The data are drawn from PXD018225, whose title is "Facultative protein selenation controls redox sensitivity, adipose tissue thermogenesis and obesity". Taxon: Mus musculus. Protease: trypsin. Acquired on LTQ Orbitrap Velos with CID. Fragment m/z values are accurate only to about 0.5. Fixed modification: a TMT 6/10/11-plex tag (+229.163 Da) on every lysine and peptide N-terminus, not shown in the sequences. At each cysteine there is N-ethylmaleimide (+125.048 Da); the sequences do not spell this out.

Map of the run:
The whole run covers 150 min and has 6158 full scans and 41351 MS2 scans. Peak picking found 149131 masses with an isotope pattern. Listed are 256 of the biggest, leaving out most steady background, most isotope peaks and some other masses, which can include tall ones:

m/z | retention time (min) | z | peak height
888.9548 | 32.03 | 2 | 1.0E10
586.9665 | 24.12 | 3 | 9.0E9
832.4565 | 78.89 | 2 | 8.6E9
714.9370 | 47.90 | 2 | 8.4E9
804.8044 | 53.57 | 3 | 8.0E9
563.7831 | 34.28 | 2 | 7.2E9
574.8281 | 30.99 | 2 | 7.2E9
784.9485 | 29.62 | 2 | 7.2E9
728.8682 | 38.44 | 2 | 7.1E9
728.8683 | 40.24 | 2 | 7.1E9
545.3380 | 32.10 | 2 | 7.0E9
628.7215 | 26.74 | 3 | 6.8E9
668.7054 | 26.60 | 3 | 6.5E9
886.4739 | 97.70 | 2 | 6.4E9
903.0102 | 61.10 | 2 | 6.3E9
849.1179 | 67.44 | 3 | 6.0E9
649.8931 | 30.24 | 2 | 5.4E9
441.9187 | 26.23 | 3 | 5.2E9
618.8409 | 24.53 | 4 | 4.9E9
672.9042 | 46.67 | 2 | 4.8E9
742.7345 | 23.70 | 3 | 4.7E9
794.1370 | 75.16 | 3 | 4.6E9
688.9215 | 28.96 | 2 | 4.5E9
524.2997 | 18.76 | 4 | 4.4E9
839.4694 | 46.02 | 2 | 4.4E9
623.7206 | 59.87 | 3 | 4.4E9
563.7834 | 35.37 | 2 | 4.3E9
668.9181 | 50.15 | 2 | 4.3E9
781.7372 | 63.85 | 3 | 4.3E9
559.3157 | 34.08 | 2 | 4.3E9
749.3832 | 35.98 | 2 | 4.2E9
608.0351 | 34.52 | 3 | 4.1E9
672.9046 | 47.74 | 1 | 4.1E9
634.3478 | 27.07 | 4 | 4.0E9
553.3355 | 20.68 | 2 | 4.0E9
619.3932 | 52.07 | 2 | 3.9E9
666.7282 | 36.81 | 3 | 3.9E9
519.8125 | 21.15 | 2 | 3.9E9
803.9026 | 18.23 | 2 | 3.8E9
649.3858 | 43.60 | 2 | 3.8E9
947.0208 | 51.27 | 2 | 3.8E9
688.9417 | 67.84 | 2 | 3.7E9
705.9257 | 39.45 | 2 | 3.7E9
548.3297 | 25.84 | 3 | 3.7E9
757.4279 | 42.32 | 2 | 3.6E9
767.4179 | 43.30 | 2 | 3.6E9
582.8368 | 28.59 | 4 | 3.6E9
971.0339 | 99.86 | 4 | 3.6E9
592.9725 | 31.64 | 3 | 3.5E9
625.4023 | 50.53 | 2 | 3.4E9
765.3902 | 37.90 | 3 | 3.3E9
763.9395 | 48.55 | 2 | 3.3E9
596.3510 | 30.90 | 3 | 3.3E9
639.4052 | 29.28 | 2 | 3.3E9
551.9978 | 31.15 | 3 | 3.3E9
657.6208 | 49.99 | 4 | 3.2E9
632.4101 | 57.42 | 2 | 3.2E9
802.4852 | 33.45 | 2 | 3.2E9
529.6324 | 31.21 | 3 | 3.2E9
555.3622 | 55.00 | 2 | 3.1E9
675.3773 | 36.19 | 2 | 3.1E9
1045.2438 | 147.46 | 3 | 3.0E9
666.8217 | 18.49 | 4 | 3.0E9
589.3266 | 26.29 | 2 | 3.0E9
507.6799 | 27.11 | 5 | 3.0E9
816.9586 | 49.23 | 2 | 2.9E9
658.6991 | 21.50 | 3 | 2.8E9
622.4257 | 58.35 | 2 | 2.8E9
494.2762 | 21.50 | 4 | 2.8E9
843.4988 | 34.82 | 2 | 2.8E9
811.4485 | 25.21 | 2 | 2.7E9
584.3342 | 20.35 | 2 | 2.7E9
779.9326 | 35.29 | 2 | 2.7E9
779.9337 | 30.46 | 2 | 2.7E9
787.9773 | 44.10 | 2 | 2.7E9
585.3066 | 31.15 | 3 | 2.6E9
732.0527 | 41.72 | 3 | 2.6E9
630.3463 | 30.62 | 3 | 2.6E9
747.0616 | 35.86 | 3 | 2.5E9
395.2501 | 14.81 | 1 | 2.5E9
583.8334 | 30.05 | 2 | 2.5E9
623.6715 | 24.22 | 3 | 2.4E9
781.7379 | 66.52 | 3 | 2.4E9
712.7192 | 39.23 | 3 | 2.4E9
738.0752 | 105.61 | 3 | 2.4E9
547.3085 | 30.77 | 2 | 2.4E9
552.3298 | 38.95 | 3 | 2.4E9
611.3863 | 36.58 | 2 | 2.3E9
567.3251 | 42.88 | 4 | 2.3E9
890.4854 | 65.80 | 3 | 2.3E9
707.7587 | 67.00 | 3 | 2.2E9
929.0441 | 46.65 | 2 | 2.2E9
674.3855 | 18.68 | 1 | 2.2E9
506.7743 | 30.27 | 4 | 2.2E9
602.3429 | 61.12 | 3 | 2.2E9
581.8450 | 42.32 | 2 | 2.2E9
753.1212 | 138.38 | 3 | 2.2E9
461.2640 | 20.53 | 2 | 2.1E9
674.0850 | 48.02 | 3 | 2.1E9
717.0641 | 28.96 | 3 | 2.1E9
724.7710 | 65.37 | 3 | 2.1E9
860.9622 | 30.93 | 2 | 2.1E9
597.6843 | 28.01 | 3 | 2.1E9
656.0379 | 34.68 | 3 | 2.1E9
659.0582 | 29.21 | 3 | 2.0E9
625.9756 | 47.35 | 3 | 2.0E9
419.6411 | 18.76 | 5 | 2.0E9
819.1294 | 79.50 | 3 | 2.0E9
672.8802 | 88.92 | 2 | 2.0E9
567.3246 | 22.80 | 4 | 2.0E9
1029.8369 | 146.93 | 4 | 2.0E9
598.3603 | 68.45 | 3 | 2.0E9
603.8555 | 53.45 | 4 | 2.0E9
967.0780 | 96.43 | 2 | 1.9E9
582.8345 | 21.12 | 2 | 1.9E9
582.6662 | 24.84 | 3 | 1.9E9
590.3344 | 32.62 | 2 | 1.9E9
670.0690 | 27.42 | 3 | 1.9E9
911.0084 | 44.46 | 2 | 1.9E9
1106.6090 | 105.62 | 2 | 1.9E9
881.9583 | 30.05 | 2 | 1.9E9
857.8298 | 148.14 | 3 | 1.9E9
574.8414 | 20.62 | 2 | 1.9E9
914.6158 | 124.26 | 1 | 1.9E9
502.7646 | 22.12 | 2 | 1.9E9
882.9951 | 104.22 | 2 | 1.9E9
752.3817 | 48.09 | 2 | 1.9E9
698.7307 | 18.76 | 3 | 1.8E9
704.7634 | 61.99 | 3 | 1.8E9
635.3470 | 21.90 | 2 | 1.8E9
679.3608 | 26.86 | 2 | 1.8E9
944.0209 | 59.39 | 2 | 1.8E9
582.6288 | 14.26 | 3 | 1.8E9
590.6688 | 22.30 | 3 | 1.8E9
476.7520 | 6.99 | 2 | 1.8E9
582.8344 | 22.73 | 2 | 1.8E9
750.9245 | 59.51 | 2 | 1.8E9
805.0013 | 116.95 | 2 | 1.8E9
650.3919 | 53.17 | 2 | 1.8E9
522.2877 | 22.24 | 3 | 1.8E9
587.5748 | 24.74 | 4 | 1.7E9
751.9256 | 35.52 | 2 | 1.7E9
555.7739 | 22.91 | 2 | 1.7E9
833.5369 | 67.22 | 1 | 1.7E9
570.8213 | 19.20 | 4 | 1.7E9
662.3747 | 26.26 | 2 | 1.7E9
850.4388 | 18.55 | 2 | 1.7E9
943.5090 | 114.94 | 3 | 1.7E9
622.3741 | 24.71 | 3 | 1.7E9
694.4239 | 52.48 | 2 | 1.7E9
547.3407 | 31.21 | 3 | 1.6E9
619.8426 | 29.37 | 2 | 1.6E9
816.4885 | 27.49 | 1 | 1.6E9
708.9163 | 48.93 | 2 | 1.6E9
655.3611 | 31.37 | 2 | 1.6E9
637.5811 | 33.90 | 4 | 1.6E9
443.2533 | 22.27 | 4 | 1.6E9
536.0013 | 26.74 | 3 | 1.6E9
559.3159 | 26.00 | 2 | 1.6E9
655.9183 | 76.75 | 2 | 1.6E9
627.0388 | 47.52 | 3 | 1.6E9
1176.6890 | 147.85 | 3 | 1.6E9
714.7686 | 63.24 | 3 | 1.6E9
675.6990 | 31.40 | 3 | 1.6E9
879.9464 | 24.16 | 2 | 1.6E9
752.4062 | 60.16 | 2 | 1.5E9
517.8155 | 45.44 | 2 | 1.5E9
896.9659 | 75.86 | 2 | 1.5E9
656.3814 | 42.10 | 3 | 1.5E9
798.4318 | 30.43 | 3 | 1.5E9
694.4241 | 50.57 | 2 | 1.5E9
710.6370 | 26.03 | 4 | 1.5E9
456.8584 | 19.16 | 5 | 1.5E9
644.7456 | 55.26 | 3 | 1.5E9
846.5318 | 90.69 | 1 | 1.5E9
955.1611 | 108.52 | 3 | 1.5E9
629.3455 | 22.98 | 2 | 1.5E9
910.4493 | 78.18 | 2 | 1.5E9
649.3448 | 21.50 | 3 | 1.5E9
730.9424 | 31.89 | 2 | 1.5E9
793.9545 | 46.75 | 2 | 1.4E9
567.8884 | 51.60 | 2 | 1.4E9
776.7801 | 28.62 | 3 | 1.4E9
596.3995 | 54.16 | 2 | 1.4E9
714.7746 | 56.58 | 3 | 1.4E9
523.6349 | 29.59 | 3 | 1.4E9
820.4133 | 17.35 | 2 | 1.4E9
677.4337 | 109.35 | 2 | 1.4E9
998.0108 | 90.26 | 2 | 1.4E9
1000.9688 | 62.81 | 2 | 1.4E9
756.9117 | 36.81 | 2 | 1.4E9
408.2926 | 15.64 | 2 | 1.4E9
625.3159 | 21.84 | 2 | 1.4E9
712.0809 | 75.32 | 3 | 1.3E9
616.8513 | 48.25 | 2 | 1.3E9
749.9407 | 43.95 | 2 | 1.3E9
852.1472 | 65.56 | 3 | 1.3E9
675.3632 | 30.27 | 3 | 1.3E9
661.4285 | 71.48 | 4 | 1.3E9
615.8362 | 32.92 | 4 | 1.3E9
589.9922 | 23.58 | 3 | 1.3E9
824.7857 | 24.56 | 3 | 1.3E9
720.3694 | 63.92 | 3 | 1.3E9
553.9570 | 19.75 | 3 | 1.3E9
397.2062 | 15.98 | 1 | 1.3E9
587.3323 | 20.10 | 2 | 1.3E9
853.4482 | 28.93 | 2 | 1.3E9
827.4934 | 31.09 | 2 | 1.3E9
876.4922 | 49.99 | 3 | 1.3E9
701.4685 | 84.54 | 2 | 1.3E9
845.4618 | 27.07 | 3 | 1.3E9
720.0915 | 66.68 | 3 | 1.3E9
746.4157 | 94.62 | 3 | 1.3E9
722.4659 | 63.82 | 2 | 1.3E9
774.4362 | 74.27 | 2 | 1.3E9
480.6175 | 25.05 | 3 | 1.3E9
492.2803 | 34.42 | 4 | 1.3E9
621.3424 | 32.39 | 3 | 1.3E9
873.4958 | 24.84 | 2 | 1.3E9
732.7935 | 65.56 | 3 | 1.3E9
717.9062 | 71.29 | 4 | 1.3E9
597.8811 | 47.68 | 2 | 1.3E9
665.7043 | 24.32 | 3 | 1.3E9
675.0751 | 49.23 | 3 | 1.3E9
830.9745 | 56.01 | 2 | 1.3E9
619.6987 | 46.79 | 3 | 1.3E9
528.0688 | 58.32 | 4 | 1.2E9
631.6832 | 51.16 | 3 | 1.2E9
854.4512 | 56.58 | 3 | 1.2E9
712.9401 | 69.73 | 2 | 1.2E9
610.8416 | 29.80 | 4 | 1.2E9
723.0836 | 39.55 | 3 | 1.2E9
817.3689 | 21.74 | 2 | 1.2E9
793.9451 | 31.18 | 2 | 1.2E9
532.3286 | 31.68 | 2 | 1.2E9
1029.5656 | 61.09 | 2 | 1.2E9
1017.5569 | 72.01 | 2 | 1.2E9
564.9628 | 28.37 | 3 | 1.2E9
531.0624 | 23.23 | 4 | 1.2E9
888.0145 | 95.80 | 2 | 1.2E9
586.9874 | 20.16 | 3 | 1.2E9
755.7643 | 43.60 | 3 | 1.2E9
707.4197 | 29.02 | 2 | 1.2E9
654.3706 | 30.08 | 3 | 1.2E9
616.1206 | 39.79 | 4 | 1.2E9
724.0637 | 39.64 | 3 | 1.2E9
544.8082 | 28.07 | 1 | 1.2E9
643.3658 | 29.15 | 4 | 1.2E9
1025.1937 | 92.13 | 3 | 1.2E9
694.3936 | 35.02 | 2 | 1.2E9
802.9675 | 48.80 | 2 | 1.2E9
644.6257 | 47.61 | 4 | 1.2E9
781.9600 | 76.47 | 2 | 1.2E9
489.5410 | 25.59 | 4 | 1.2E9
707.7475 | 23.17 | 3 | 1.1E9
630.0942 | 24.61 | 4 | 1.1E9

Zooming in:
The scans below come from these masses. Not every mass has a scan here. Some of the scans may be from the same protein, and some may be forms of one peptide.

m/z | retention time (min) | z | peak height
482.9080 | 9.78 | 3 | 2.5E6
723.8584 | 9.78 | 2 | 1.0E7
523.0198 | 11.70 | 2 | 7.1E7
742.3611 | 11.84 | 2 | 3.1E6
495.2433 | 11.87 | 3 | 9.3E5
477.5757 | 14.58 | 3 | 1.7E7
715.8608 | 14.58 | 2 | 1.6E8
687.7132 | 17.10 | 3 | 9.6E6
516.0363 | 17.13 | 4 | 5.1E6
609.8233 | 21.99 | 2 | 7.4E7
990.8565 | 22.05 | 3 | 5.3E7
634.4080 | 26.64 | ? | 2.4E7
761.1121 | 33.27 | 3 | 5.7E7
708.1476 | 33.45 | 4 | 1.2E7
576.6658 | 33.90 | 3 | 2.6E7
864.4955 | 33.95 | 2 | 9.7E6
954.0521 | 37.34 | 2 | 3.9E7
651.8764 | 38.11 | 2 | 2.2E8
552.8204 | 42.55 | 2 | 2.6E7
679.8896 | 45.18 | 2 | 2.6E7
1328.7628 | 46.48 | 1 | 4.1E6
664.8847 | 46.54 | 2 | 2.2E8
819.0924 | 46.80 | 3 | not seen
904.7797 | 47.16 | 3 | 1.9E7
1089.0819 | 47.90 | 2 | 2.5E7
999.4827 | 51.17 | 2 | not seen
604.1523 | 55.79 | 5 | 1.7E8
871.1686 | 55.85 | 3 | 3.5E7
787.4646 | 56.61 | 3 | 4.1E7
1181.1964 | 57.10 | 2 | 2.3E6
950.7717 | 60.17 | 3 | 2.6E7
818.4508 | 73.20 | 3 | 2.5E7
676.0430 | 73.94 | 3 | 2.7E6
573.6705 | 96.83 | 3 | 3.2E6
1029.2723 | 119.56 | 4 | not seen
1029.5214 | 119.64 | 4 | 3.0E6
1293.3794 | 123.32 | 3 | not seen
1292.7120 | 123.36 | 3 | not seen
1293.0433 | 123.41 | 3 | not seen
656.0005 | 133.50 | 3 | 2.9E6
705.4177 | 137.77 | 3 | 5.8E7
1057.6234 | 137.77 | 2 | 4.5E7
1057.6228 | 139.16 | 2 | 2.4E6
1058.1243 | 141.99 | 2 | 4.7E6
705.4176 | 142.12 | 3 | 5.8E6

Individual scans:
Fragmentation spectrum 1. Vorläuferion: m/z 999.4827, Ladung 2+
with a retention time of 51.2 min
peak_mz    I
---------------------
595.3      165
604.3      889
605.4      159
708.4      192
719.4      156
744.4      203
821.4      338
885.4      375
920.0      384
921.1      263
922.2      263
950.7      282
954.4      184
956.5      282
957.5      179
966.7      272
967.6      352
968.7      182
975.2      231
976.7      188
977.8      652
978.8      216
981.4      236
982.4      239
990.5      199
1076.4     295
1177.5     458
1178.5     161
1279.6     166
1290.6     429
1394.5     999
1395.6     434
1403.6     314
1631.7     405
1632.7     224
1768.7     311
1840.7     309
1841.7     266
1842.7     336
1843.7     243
Peptide: HCLLTCEDCK, confident
Fragment matches: {"595.3": "b2", "604.3": "y2", "605.4": "y2 M+1", "708.4": "b3", "719.4": "y3", "821.4": "b4", "990.5": "parent-H2O²⁺", "1076.4": "y5", "1177.5": "y6", "1178.5": "y6 M+1", "1279.6": "b7", "1290.6": "y7", "1394.5": "b8", "1395.6": "b8 M+1", "1403.6": "y8", "1631.7": "y9", "1632.7": "y9 M+1"}

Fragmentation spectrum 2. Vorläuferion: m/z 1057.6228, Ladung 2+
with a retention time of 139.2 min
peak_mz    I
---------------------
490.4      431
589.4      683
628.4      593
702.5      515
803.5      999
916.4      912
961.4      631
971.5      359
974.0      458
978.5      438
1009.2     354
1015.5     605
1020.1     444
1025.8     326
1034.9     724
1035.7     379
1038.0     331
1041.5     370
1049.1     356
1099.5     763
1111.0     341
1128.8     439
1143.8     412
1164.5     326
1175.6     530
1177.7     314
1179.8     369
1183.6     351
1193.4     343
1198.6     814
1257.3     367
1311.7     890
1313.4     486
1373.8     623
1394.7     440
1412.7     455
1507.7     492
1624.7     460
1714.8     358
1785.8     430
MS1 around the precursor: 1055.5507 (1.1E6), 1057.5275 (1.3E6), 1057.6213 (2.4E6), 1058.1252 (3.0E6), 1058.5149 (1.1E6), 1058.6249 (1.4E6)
Peptide: VACITEQVLTLVNK, confident
Fragment matches: {"490.4": "y2", "589.4": "y3", "628.4": "b3", "702.5": "y4", "803.5": "y5", "916.4": "y6", "971.5": "b6", "1015.5": "y7", "1099.5": "b7", "1143.8": "y8", "1198.6": "b8", "1311.7": "b9", "1373.8": "y10", "1394.7": "b10-H2O", "1412.7": "b10", "1624.7": "b12", "1714.8": "y12", "1785.8": "y13"}

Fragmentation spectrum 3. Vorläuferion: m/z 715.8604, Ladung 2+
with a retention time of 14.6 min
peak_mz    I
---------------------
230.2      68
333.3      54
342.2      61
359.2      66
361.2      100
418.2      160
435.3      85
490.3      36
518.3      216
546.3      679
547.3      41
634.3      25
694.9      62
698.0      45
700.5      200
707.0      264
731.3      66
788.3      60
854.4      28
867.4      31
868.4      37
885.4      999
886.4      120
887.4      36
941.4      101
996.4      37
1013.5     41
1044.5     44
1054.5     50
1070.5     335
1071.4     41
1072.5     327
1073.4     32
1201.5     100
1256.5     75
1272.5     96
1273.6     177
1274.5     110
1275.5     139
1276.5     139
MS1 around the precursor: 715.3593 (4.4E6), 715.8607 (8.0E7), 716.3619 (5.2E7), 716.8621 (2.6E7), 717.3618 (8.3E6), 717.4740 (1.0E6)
Peptide: MGQPGPGSMPSR, confident
Fragment matches: {"333.3": "a1", "342.2": "y3-NH3", "359.2": "y3", "361.2": "b1", "418.2": "b2", "490.3": "y4", "518.3": "a3", "546.3": "b3", "547.3": "b3 M+1", "634.3": "y6", "700.5": "b5", "707.0": "parent-H2O²⁺", "731.3": "y7", "788.3": "y8", "854.4": "b7", "867.4": "y9-H2O", "868.4": "y9-NH3", "885.4": "y9", "886.4": "y9 M+1", "941.4": "b8", "996.4": "y10-NH3", "1013.5": "y10", "1044.5": "a9", "1054.5": "b9-H2O", "1070.5": "y11", "1071.4": "y11 M+1", "1072.5": "b9", "1073.4": "b9 M+1", "1256.5": "b11"}

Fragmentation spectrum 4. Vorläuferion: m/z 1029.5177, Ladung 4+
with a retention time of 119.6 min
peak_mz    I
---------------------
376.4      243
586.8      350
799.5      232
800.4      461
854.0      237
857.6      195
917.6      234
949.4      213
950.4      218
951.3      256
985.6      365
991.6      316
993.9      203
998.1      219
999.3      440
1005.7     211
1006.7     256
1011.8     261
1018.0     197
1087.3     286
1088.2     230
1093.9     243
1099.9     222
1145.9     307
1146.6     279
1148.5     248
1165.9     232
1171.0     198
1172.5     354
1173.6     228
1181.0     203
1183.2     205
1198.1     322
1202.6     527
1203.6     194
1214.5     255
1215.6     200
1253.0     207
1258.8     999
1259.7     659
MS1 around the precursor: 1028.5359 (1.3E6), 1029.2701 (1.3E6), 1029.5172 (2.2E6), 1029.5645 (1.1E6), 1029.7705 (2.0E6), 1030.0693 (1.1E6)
Peptide: AALEQDMAFWYGPHWQ[+0.9840]EIIPCTPATQHYVK, unlikely or AALEQDMAFWYGPHWQEIIPCTPATQHYVK via the M+1 peak, unlikely or AALEQDMAFWYGPHWQEIIPCTPATQ[+0.9840]HYVK, unlikely
Fragment matches (top candidate): {"376.4": "y1", "586.8": "y8²⁺", "857.6": "b6", "1145.9": "b17²⁺", "1172.5": "y8", "1173.6": "y8 M+1", "1202.6": "b18²⁺", "1214.5": "b28³⁺"}

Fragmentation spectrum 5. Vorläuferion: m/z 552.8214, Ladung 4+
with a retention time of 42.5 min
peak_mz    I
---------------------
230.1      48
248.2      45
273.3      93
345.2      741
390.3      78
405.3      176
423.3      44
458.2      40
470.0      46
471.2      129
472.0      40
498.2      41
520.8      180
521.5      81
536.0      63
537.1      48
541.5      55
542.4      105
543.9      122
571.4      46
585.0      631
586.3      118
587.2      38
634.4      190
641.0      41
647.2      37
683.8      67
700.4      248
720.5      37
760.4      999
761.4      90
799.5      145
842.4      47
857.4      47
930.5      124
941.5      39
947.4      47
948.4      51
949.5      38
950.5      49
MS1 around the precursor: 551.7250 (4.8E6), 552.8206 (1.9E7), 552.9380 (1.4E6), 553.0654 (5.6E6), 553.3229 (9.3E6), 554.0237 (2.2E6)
Peptide: no reliable match

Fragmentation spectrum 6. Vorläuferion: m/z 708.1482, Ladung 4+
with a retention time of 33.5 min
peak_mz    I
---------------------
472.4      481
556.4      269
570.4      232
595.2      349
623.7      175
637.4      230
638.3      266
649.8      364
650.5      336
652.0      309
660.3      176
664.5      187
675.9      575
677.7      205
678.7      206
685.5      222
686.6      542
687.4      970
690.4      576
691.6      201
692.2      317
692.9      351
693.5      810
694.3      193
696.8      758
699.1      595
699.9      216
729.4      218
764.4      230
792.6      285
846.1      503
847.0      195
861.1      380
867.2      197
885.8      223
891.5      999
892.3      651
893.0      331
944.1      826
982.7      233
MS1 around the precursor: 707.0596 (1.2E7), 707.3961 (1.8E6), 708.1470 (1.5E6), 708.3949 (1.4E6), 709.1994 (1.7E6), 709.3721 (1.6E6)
Peptide: NKQNPVYAPLYFPEELHRR, probable
Fragment matches: {"472.4": "b4²⁺", "570.4": "b6²⁺", "623.7": "y9²⁺ or y15-H2O³⁺", "652.0": "b7²⁺", "687.4": "b8²⁺", "729.4": "y11²⁺", "764.4": "y12²⁺", "792.6": "b10²⁺", "846.1": "y13²⁺", "944.1": "y15²⁺"}

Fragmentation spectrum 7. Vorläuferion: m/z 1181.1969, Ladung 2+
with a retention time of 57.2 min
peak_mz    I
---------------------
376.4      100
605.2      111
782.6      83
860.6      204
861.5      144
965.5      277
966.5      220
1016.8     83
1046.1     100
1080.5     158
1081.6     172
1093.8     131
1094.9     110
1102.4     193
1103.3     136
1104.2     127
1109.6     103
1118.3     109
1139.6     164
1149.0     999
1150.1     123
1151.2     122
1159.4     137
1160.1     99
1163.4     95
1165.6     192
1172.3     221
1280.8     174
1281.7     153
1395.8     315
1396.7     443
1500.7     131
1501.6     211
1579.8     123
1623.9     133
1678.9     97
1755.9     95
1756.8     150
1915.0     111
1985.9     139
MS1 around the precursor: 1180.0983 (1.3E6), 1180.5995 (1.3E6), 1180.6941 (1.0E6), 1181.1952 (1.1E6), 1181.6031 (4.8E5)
Peptide: VIQIVINRDDVQGYAAK via the M+1 peak, possible or VIQIVINRDDVQ[+0.9840]GYAAK, unlikely or VIQIVIN[+0.9840]RDDVQGYAAK, unlikely
Either deamidation, or the instrument picked a heavier isotope.
Fragment matches (top candidate): {"376.4": "y1", "782.6": "b5", "965.5": "y7", "1016.8": "y16²⁺", "1080.5": "y8", "1165.6": "b8", "1280.8": "b9", "1281.7": "b9 M+1", "1395.8": "b10"}

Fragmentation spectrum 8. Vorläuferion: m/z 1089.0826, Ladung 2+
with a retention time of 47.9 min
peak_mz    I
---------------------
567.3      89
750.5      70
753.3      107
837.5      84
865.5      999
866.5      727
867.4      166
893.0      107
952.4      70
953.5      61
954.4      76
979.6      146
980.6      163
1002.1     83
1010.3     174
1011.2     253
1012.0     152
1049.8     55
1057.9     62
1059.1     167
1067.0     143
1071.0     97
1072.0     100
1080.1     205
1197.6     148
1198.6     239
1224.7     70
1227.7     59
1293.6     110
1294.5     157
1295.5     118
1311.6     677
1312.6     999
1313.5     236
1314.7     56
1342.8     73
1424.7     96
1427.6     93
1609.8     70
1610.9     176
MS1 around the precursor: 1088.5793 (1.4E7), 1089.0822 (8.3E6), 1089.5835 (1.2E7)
Peptide: YKDNPFSLGETFGSR via the M+1 peak, possible or YKDN[+0.9840]PFSLGETFGSR, possible
Either deamidation, or the instrument picked a heavier isotope.
Fragment matches (top candidate): {"567.3": "y5", "750.5": "b2", "753.3": "y7", "837.5": "a3", "865.5": "b3", "866.5": "y8", "867.4": "y8 M+1", "979.6": "b4", "1197.6": "y11", "1293.6": "y12-H2O or b7-NH3", "1294.5": "y12-NH3", "1295.5": "y12-NH3 M+1", "1311.6": "y12", "1609.8": "b10"}

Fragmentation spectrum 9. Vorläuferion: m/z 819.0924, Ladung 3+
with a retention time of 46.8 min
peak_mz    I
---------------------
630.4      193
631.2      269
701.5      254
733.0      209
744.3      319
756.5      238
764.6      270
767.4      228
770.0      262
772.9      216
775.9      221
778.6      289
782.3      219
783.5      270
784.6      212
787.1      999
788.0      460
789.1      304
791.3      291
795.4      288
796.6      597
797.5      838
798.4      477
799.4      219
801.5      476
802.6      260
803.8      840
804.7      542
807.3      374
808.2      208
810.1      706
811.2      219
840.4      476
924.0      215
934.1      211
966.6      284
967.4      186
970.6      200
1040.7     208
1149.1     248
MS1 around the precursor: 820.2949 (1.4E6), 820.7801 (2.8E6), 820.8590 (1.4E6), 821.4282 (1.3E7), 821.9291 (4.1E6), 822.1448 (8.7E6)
Peptide: no confident match

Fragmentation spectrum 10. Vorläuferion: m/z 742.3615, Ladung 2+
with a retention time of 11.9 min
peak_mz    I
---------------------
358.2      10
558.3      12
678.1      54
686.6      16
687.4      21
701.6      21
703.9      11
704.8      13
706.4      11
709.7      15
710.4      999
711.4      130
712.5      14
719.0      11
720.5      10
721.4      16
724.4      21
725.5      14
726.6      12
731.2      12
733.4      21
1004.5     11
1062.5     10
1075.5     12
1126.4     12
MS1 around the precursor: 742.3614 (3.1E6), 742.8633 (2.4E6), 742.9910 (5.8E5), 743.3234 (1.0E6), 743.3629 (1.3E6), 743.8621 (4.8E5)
Peptide: QAEESMVASM[+15.9949]R, probable
Fragment matches: {"687.4": "b4", "710.4": "y6", "711.4": "y6 M+1", "733.4": "parent-H2O²⁺", "1004.5": "b7"}

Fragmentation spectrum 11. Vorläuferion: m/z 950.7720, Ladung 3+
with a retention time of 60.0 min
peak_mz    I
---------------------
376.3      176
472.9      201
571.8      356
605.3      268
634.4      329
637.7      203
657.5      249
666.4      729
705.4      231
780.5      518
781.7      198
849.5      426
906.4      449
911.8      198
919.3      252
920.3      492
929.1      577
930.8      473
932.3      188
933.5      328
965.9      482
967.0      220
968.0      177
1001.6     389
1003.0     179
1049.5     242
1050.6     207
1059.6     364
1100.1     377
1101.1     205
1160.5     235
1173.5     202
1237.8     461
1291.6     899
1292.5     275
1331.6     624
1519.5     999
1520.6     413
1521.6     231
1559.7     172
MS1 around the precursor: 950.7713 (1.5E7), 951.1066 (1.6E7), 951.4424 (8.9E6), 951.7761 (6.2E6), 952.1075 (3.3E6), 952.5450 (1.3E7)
Peptide: EMDPEIDTMCPGQEAGSAEEK, confident
Fragment matches: {"376.3": "y1", "472.9": "b6²⁺", "605.3": "b3", "634.4": "y3", "657.5": "y11-H2O²⁺", "666.4": "y11²⁺", "705.4": "y4", "780.5": "y12²⁺", "849.5": "y6", "920.3": "y7", "965.9": "b14²⁺", "1001.6": "b15²⁺", "1049.5": "y8", "1100.1": "b18-H2O²⁺", "1160.5": "b8", "1173.5": "b19²⁺", "1237.8": "b20²⁺", "1291.6": "b9", "1292.5": "b9 M+1", "1331.6": "y11", "1519.5": "b10", "1520.6": "b10 M+1", "1559.7": "y12"}

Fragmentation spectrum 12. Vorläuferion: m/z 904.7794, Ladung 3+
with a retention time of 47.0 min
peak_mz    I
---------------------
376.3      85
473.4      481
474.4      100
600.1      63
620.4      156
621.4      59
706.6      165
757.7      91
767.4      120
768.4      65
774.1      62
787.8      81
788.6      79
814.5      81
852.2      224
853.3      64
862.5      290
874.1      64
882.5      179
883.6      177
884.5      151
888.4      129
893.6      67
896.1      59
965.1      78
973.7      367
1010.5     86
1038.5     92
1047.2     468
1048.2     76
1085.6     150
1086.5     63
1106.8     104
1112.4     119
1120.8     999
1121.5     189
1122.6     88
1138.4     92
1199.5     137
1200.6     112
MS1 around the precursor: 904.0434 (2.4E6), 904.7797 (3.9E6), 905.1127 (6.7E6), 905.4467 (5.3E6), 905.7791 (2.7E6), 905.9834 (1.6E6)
Peptide: GSHQMSLDNPDYQQDFFPK, confident
Fragment matches: {"376.3": "y1", "473.4": "y2", "474.4": "y2 M+1", "600.1": "b9²⁺", "620.4": "y3", "706.6": "b11²⁺", "757.7": "y10²⁺", "767.4": "y4", "768.4": "y4 M+1", "787.8": "b12²⁺", "814.5": "y11²⁺", "852.2": "b13²⁺", "882.5": "y5", "973.7": "b15²⁺", "1010.5": "y6", "1038.5": "b16-NH3²⁺ or b16-H2O²⁺", "1047.2": "b16²⁺", "1085.6": "b8", "1086.5": "b8 M+1", "1120.8": "b17²⁺", "1121.5": "y7-NH3", "1122.6": "y7-NH3 M+1", "1138.4": "y7", "1199.5": "b9", "1200.6": "b9 M+1"}

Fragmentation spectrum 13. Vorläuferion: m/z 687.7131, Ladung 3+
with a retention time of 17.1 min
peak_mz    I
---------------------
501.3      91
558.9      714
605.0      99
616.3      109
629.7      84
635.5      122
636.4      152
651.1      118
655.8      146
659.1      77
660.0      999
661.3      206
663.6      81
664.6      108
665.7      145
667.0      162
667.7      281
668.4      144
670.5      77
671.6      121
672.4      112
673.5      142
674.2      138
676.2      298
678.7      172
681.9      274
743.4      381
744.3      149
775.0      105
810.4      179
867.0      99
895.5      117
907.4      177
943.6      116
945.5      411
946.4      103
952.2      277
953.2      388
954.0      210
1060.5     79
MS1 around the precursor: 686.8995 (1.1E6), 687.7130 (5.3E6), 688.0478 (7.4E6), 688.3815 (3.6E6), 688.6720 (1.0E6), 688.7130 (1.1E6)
Peptide: KREEDSDVMALGPR, confident
Fragment matches: {"501.3": "b4²⁺", "558.9": "b5²⁺", "660.0": "y12²⁺ or b7²⁺", "681.9": "parent-H2O³⁺", "743.4": "y7 or b2", "775.0": "b9²⁺", "810.4": "b10²⁺", "867.0": "b11²⁺", "895.5": "b12²⁺", "945.5": "y9", "946.4": "y9 M+1", "1060.5": "y10"}

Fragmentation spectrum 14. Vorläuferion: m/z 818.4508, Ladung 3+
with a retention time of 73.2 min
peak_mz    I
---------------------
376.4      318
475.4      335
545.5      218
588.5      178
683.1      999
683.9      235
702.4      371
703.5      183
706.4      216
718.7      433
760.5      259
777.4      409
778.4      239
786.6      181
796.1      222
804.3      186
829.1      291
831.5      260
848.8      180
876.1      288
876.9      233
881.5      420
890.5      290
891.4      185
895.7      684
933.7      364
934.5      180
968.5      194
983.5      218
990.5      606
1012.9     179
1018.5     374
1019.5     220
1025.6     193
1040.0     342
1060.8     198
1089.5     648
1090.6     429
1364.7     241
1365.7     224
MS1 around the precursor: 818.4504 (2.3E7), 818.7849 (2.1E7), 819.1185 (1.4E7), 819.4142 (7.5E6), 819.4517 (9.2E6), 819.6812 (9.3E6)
Peptide: TVFEALQAPACHENLVK, confident
Fragment matches: {"376.4": "y1", "475.4": "y2", "545.5": "b8²⁺", "588.5": "y3", "683.1": "y9²⁺", "702.4": "y4", "703.5": "y4 M+1", "706.4": "b4", "718.7": "y10²⁺", "777.4": "b5", "778.4": "b5 M+1", "831.5": "y5", "890.5": "b6", "891.4": "b6 M+1", "933.7": "b14²⁺", "968.5": "y6", "1012.9": "y15²⁺", "1018.5": "b7", "1019.5": "b7 M+1", "1089.5": "b8", "1090.6": "b8 M+1", "1364.7": "y9", "1365.7": "y9 M+1"}

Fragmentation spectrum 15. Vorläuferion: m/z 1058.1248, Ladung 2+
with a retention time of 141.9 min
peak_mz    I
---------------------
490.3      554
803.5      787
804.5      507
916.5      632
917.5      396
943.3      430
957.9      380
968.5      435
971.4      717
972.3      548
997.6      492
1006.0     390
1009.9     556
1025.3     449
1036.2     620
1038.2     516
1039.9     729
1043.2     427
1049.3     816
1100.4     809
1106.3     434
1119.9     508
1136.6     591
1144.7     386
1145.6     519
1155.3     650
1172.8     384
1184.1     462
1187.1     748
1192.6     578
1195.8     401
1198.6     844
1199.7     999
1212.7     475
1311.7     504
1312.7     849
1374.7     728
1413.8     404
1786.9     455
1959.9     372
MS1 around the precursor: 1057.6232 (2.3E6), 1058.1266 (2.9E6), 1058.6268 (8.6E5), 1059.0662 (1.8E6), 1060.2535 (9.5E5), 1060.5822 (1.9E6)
Relative to scan 2, this peptide measures about 1.00 Da heavier. Recurring here: that scan's b6, y2, y5 and y6.
Peptide: VACITEQ[+0.9840]VLTLVNK, possible
Fragment matches: {"490.3": "y2", "803.5": "y5", "804.5": "y5 M+1", "916.5": "y6", "917.5": "y6 M+1", "971.4": "b6", "972.3": "b6 M+1", "1049.3": "parent-H2O²⁺", "1100.4": "b7", "1144.7": "y8", "1199.7": "b8", "1312.7": "b9", "1374.7": "y10", "1413.8": "b10", "1786.9": "y13"}

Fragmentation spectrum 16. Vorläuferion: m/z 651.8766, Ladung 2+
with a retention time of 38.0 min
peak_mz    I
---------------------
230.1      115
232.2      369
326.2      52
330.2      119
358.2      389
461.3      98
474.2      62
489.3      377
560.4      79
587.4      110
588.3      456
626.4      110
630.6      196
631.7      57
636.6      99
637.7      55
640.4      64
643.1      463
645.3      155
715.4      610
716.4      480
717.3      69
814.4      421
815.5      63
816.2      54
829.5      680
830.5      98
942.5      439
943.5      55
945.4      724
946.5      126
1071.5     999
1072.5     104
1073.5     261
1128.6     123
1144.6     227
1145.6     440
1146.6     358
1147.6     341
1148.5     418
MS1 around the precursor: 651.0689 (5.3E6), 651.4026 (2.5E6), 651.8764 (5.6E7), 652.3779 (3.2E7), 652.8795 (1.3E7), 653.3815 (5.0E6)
Peptide: QMVGALLEGR, confident
Fragment matches: {"232.2": "y2", "330.2": "a1", "358.2": "b1", "461.3": "a2", "474.2": "y4", "489.3": "b2", "560.4": "a3", "587.4": "y5", "588.3": "b3", "640.4": "y6-H2O", "643.1": "parent-H2O²⁺", "645.3": "b4", "715.4": "y7", "814.4": "y8", "815.5": "y8 M+1", "829.5": "b6", "830.5": "b6 M+1", "942.5": "b7", "943.5": "b7 M+1", "945.4": "y9", "946.5": "y9 M+1", "1071.5": "b8", "1072.5": "b8 M+1", "1128.6": "b9"}

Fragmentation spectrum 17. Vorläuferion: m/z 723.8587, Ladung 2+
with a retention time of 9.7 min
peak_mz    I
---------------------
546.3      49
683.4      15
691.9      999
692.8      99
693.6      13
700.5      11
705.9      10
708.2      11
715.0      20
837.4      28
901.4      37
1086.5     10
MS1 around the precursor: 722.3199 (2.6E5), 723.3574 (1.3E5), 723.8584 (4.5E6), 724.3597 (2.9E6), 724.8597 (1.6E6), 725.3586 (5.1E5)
Relative to scan 3, the neutral mass is about 16.00 Da heavier. Shared peaks include scan 3's b3 and b5. Shifted by that mass: scan 3's y9 to 901.4.
Peptide: MGQPGPGSM[+15.9949]PSR, probable
Fragment matches: {"546.3": "b3", "683.4": "b5-NH3", "700.5": "b5", "715.0": "parent-H2O²⁺", "837.4": "b7-NH3", "901.4": "y9"}

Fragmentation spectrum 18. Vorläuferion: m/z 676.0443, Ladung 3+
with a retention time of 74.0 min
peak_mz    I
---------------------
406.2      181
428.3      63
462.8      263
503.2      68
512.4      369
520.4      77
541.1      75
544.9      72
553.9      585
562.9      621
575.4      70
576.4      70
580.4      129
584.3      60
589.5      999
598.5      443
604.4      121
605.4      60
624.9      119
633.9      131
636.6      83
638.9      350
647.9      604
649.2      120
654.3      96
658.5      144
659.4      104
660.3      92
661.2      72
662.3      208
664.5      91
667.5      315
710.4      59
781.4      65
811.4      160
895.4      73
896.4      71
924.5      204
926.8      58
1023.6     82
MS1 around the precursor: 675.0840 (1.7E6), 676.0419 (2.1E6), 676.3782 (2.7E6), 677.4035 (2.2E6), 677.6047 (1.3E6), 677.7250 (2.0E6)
Peptide: FQVPTTEVNAWLVHR, probable
Fragment matches: {"604.4": "b3", "605.4": "b3 M+1", "654.3": "y11-H2O²⁺", "710.4": "y5", "781.4": "y6", "895.4": "y7", "926.8": "b14²⁺"}

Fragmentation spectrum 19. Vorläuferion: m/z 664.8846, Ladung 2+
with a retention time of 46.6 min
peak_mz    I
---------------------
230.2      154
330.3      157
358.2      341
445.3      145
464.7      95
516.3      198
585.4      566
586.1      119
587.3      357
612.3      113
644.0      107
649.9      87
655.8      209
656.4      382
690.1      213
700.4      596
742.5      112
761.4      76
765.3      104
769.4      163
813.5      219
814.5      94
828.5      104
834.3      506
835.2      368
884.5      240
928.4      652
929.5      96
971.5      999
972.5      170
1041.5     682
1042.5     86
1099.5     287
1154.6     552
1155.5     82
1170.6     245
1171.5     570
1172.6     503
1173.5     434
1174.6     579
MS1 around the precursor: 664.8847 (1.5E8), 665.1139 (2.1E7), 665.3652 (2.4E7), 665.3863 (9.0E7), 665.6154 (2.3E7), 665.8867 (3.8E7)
Peptide: QSAALCLLR, confident
Fragment matches: {"330.3": "a1", "358.2": "b1", "445.3": "b2", "516.3": "b3", "587.3": "b4", "612.3": "y4-NH3", "655.8": "parent-H2O²⁺", "700.4": "b5", "742.5": "y5", "813.5": "y6", "814.5": "y6 M+1", "884.5": "y7", "928.4": "b6", "929.5": "b6 M+1", "971.5": "y8", "972.5": "y8 M+1", "1041.5": "b7", "1042.5": "b7 M+1", "1154.6": "b8", "1155.5": "b8 M+1"}

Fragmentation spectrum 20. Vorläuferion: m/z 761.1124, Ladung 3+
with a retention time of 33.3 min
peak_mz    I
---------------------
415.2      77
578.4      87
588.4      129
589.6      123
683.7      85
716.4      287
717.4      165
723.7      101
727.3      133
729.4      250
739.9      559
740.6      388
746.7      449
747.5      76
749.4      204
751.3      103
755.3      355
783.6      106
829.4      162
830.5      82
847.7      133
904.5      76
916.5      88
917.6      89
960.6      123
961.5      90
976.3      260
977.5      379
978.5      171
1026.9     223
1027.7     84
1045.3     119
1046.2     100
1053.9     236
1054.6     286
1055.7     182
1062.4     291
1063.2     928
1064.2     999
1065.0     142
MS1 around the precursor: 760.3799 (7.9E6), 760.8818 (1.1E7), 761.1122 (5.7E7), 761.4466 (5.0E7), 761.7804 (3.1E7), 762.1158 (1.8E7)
Peptide: TGSLQLSSTSIGTSSLKR, confident
Fragment matches: {"415.2": "b6²⁺", "588.4": "b4", "683.7": "y11²⁺", "716.4": "b5", "717.4": "b5 M+1", "727.3": "y12²⁺", "755.3": "parent-H2O³⁺", "783.6": "y13²⁺", "829.4": "b6", "830.5": "b6 M+1", "847.7": "y14²⁺", "904.5": "y15²⁺", "916.5": "b7", "960.6": "y7-NH3", "961.5": "y7-NH3 M+1", "976.3": "y17²⁺", "977.5": "y7", "978.5": "y7 M+1"}

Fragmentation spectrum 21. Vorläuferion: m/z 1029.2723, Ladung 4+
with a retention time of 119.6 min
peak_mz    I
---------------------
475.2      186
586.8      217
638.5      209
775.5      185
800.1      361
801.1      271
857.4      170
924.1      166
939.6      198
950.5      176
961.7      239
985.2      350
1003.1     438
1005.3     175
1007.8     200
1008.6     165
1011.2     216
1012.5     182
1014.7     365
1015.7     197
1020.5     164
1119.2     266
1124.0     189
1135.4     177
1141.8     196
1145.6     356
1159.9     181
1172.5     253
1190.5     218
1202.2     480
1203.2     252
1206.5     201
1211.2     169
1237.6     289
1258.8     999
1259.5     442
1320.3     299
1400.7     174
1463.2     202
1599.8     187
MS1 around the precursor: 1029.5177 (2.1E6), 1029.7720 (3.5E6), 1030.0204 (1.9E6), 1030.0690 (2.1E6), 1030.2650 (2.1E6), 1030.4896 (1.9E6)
Peptide: AALEQDMAFWYGPHWQEIIPCTPATQHYVK, probable
Fragment matches: {"475.2": "y2", "586.8": "y8²⁺", "638.5": "y3", "775.5": "y4", "800.1": "y11²⁺", "857.4": "b6", "924.1": "b14²⁺", "1007.8": "b15-H2O²⁺", "1145.6": "b17²⁺", "1172.5": "y8", "1202.2": "b18²⁺", "1206.5": "b9", "1258.8": "b19²⁺", "1463.2": "b22-NH3²⁺ or b22-H2O²⁺"}

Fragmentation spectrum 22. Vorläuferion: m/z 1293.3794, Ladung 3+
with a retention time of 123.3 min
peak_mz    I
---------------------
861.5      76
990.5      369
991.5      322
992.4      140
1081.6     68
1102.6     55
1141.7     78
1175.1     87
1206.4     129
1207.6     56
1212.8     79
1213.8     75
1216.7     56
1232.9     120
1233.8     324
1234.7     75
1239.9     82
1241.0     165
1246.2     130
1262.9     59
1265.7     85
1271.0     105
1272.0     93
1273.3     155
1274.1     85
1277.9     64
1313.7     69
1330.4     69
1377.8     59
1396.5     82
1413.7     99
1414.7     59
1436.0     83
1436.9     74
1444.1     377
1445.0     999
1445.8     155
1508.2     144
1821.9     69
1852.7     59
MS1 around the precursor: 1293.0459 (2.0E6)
Peptide: TENSSLEPPEVPSPILQNEAALEVLQESIKR via the M+2 peak, possible
Fragment matches: {"990.5": "b7", "1081.6": "b18²⁺", "1102.6": "y7", "1175.1": "y19-H2O²⁺", "1232.9": "y20²⁺", "1313.7": "b10", "1444.1": "y10 or y24²⁺", "1508.2": "b26²⁺ or y25²⁺"}

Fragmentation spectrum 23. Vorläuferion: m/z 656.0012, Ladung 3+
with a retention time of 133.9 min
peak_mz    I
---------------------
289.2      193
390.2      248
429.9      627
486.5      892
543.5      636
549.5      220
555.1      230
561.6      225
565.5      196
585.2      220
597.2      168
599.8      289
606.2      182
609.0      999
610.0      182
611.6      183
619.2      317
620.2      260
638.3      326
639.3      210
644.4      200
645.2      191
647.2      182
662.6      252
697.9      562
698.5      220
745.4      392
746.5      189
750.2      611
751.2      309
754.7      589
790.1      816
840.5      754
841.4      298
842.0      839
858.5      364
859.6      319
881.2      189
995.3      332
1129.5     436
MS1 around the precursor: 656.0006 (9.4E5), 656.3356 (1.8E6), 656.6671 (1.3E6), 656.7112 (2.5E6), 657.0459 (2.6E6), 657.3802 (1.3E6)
Peptide: ASFPILLNMMCSER, confident
Fragment matches: {"486.5": "b7²⁺", "543.5": "b8²⁺", "555.1": "y8²⁺", "599.8": "b9-H2O²⁺", "609.0": "b9²⁺", "611.6": "y9²⁺", "619.2": "y4", "745.4": "b5", "746.5": "b5 M+1", "750.2": "y5", "751.2": "y5 M+1", "790.1": "y12²⁺", "840.5": "b6-H2O", "841.4": "b6-H2O M+1", "858.5": "b6", "881.2": "y6", "995.3": "y7"}

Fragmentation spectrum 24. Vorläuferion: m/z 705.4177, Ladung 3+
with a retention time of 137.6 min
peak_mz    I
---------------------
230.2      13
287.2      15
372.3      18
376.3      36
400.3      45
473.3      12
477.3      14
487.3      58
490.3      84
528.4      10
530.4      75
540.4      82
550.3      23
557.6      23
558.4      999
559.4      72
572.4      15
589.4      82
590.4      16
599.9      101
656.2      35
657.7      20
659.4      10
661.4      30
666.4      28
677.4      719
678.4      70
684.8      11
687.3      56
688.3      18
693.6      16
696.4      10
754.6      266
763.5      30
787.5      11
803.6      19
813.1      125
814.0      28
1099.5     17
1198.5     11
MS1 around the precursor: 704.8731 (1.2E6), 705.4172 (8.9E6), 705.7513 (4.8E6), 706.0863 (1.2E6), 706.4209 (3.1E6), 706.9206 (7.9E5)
Same neutral mass as scan 2, in a different charge state, but 2 min earlier. The peaks in common include that scan's y2, y3 and y5.
Peptide: VACITEQVLTLVNK, probable
Fragment matches: {"376.3": "y1", "400.3": "b2", "490.3": "y2", "550.3": "b7²⁺", "589.4": "y3", "590.4": "y3 M+1", "599.9": "b8²⁺", "687.3": "y10²⁺", "754.6": "b11-H2O²⁺", "763.5": "b11²⁺", "803.6": "y5", "813.1": "b12²⁺"}

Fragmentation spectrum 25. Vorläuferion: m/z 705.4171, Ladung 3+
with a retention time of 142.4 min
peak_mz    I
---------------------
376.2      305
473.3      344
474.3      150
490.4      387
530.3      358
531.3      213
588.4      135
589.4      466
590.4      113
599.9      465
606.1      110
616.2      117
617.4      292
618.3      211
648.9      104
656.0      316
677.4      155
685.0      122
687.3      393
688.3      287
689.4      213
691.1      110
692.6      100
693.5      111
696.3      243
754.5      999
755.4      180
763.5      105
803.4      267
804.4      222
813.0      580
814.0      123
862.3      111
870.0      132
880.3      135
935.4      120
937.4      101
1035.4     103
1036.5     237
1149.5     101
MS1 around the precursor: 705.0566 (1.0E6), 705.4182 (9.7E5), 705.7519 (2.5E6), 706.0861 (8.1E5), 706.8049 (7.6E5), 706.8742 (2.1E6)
Same neutral mass as scan 2, in a different charge state, but 3 min later. Shared peaks include that scan's y2, y3 and y5.
Peptide: VACITEQVLTLVNK, probable
Fragment matches: {"376.2": "y1", "490.4": "y2", "589.4": "y3", "590.4": "y3 M+1", "599.9": "b8²⁺", "687.3": "y10²⁺", "754.5": "b11-H2O²⁺", "763.5": "b11²⁺", "803.4": "y5", "813.0": "b12²⁺", "870.0": "b13²⁺"}

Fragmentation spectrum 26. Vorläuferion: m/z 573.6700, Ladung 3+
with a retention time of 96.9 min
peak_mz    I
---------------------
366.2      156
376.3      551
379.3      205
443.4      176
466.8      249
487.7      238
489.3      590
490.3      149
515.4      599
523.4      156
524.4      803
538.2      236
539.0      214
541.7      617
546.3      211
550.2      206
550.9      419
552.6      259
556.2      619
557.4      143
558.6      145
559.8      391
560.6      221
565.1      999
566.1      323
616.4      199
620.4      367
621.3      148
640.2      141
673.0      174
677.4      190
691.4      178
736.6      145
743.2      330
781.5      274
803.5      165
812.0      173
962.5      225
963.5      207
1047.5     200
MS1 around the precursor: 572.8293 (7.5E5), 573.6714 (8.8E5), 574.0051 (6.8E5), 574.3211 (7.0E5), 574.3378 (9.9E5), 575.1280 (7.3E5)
Peptide: unknown

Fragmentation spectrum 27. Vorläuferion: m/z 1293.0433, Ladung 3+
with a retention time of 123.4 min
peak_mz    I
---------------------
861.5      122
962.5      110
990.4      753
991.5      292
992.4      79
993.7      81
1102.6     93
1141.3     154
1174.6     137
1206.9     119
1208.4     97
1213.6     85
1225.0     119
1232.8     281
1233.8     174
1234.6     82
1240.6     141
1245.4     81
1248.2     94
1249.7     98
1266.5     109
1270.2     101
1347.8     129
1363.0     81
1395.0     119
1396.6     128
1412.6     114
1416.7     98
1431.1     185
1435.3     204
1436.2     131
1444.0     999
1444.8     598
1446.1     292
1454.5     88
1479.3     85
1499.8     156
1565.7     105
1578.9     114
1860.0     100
Peptide: TENSSLEPPEVPSPILQNEAALEVLQESIKR via the M+1 peak, possible
Fragment matches: {"861.5": "y5", "962.5": "a7", "990.4": "b7", "991.5": "b7 M+1", "1102.6": "y7", "1232.8": "y20²⁺", "1412.6": "b11"}

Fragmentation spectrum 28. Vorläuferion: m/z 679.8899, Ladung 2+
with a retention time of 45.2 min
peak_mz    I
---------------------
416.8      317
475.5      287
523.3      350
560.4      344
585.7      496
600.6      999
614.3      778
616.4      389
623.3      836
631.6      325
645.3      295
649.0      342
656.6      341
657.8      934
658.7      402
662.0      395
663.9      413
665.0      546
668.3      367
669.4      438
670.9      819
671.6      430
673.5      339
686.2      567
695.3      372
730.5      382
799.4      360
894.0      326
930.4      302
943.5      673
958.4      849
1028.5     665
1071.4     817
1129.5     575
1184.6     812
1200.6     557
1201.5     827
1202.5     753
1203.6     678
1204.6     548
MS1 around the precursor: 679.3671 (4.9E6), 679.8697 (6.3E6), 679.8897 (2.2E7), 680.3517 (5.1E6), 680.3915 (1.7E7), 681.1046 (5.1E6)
Peptide: TTQIGCLLR, confident
Fragment matches: {"560.4": "b3", "645.3": "a4", "670.9": "parent-H2O²⁺", "686.2": "y5", "799.4": "y6", "958.4": "b6", "1028.5": "y8", "1071.4": "b7", "1184.6": "b8"}

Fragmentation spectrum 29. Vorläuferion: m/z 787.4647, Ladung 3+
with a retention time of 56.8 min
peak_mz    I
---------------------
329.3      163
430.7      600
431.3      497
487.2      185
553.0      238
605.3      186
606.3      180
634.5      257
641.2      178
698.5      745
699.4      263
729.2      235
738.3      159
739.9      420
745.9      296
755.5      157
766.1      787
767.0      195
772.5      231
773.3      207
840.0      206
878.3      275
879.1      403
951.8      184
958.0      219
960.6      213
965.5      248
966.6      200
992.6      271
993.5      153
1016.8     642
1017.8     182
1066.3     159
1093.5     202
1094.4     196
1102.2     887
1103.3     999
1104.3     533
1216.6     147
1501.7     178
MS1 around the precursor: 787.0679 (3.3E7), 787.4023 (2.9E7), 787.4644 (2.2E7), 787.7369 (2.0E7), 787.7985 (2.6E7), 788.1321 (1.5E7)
Peptide: VIQIVINRDDVQGYAAK, probable
Fragment matches: {"329.3": "b1", "641.2": "b9²⁺", "698.5": "b10²⁺", "738.3": "y5", "958.0": "b15²⁺", "965.5": "y7", "992.6": "b7-NH3", "993.5": "b7-NH3 M+1", "1016.8": "y16²⁺"}

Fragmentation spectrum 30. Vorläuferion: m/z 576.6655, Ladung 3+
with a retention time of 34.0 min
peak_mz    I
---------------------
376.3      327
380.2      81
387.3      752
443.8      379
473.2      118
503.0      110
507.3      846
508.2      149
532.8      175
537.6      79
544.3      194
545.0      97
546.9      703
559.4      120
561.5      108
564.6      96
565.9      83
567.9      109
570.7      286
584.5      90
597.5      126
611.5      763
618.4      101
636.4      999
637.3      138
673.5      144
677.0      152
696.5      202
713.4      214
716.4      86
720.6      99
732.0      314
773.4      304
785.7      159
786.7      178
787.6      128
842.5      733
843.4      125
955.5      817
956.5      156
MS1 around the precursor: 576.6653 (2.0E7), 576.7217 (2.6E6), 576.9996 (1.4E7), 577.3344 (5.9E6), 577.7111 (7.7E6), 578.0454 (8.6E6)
Peptide: LLQEEIHEMK, confident
Fragment matches: {"376.3": "y1", "387.3": "y4²⁺", "443.8": "y5²⁺", "507.3": "y2", "537.6": "b7-H2O²⁺", "546.9": "b7²⁺", "570.7": "parent-H2O³⁺", "584.5": "b3", "611.5": "b8²⁺", "618.4": "y3-H2O", "636.4": "y3", "637.3": "y3 M+1", "677.0": "b9²⁺", "713.4": "b4", "773.4": "y4", "842.5": "b5", "843.4": "b5 M+1", "955.5": "b6", "956.5": "b6 M+1"}

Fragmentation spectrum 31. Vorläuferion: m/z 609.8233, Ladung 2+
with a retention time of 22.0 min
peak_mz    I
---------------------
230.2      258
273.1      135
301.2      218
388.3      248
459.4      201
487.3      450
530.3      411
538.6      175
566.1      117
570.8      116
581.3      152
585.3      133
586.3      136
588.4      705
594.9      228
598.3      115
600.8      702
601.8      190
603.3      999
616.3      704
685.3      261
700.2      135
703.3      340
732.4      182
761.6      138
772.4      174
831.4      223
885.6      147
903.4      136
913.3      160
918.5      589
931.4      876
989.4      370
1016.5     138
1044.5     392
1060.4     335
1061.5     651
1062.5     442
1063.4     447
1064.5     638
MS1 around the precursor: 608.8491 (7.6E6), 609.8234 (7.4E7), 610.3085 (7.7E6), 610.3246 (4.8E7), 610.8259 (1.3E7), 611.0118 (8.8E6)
Peptide: ASVESCIR, confident
Fragment matches: {"273.1": "a1", "301.2": "b1", "388.3": "b2", "459.4": "a3", "487.3": "b3", "585.3": "y4-H2O", "586.3": "y4-NH3", "598.3": "b4-H2O", "600.8": "parent-H2O²⁺", "603.3": "y4", "616.3": "b4", "685.3": "b5-H2O", "703.3": "b5", "732.4": "y5", "831.4": "y6", "903.4": "a6", "918.5": "y7", "931.4": "b6", "1016.5": "a7", "1044.5": "b7"}

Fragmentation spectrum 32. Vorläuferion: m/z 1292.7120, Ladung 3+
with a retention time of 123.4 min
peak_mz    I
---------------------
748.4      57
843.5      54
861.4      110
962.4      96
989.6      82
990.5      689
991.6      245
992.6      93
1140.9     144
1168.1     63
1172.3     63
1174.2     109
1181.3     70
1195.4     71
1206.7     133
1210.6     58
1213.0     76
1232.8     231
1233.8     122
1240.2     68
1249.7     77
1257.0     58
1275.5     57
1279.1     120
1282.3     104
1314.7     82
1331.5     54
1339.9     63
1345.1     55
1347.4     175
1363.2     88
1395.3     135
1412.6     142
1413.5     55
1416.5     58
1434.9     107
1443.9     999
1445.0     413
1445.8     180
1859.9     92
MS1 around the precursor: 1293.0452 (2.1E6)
Peptide: TENSSLEPPEVPSPILQNEAALEVLQESIKR, probable
Fragment matches: {"748.4": "b5", "861.4": "b6 or y5", "962.4": "a7", "989.6": "y6", "990.5": "b7", "991.6": "b7 M+1", "1140.9": "y18²⁺", "1232.8": "y20²⁺", "1282.3": "y21²⁺", "1395.3": "y23²⁺", "1412.6": "b11", "1413.5": "b11 M+1", "1434.9": "y24-H2O²⁺", "1443.9": "y10 or y24²⁺"}

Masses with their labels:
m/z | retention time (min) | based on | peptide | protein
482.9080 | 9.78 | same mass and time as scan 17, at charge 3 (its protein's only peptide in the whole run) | MGQPGPGSM[+15.9949]PSR | Atxn2 (rests on one peptide)
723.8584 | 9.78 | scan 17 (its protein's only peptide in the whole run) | MGQPGPGSM[+15.9949]PSR | Atxn2 (rests on one peptide)
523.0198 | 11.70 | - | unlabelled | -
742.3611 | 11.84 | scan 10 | QAEESMVASM[+15.9949]R | Arfgap2
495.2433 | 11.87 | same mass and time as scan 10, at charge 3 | QAEESMVASM[+15.9949]R | Arfgap2
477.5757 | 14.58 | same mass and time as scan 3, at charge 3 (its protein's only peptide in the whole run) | MGQPGPGSMPSR | Atxn2 (rests on one peptide)
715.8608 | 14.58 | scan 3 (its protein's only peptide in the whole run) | MGQPGPGSMPSR | Atxn2 (rests on one peptide)
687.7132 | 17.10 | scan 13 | KREEDSDVMALGPR | Itpr2
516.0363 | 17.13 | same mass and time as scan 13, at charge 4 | KREEDSDVMALGPR | Itpr2
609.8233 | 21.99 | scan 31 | ASVESCIR | Itpr2 (or a close relative)
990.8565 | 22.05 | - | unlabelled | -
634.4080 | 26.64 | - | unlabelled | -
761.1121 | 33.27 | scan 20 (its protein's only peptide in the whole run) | TGSLQLSSTSIGTSSLKR | Cobll1 (rests on one peptide)
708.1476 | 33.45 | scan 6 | NKQNPVYAPLYFPEELHRR | Hmox1
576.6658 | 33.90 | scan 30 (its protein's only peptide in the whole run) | LLQEEIHEMK | Ikbip (rests on one peptide)
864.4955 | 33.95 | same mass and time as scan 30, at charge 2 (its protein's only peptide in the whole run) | LLQEEIHEMK | Ikbip (rests on one peptide)
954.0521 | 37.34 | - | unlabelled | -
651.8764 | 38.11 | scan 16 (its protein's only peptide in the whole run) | QMVGALLEGR | Emc9 (rests on one peptide)
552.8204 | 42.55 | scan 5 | unlabelled | -
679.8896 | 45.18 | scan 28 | TTQIGCLLR | Ap2a2
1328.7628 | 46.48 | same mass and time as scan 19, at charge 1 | QSAALCLLR | Ap2a2 (or a close relative)
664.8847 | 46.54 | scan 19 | QSAALCLLR | Ap2a2 (or a close relative)
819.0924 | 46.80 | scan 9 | unlabelled | -
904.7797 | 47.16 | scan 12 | GSHQMSLDNPDYQQDFFPK | Egfr
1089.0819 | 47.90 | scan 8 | YKDNPFSLGETFGSR via the M+1 peak (uncertain) | Arfgap2
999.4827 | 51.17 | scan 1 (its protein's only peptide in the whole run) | HCLLTCEDCK | Ociad2 (rests on one peptide)
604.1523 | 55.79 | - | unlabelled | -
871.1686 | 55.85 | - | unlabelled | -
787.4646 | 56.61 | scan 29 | VIQIVINRDDVQGYAAK | Ap2a2
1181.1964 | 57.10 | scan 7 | VIQIVINRDDVQGYAAK via the M+1 peak (only a guess) | Ap2a2, if the peptide is right
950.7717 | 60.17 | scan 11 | EMDPEIDTMCPGQEAGSAEEK | Itpr2
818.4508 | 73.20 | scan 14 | TVFEALQAPACHENLVK | Ap2a2
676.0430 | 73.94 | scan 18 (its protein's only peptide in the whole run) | FQVPTTEVNAWLVHR | Nfe2l1 (rests on one peptide)
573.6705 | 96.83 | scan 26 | unlabelled | -
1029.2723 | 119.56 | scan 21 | AALEQDMAFWYGPHWQEIIPCTPATQHYVK | Hmox1
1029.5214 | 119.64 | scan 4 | AALEQDMAFWYGPHWQ[+0.9840]EIIPCTPATQHYVK (only a guess) | Hmox1, if the peptide is right
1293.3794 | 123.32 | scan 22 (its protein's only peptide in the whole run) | TENSSLEPPEVPSPILQNEAALEVLQESIKR via the M+2 peak (uncertain) | Taf5l, if the peptide is right (rests on one peptide)
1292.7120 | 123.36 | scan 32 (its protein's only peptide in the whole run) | TENSSLEPPEVPSPILQNEAALEVLQESIKR | Taf5l (rests on one peptide)
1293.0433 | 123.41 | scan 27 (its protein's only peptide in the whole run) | TENSSLEPPEVPSPILQNEAALEVLQESIKR via the M+1 peak (uncertain) | Taf5l, if the peptide is right (rests on one peptide)
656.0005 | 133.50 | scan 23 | ASFPILLNMMCSER | Itpr2
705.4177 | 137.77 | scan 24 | VACITEQVLTLVNK | Rpn1
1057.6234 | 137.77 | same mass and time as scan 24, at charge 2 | VACITEQVLTLVNK | Rpn1
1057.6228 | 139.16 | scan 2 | VACITEQVLTLVNK | Rpn1
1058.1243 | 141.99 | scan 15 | VACITEQ[+0.9840]VLTLVNK (uncertain) | Rpn1, if the peptide is right
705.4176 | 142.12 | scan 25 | VACITEQVLTLVNK | Rpn1

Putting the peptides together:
- Scans 6 and 21: 2 peptides of Heme oxygenase 1 (Hmox1, P14901). These scans cover residues 68-116 of its 289 residues. Scan 4 may belong here too.
- Scans 8 and 10: 2 peptides of ADP-ribosylation factor GTPase-activating protein 2 (Arfgap2, Q99K28). These scans cover residues 264-274 and 357-371 of its 520 residues.
- Scans 11, 13, 23 and 31: 4 peptides of Inositol 1,4,5-trisphosphate-gated calcium channel ITPR2 (Itpr2, Q9Z329). These scans cover residues 1350-1363, 1531-1538, 1836-1849 and 1884-1904 of its 2701 residues. 1 of the peptides could also come from a close relative.
- Scans 14, 19, 28 and 29: 4 peptides of AP-2 complex subunit alpha-2 (Ap2a2, P17427). These scans cover residues 166-174, 464-497 and 897-905 of its 938 residues. 1 of the peptides could also come from a close relative. Scan 7 may belong here too.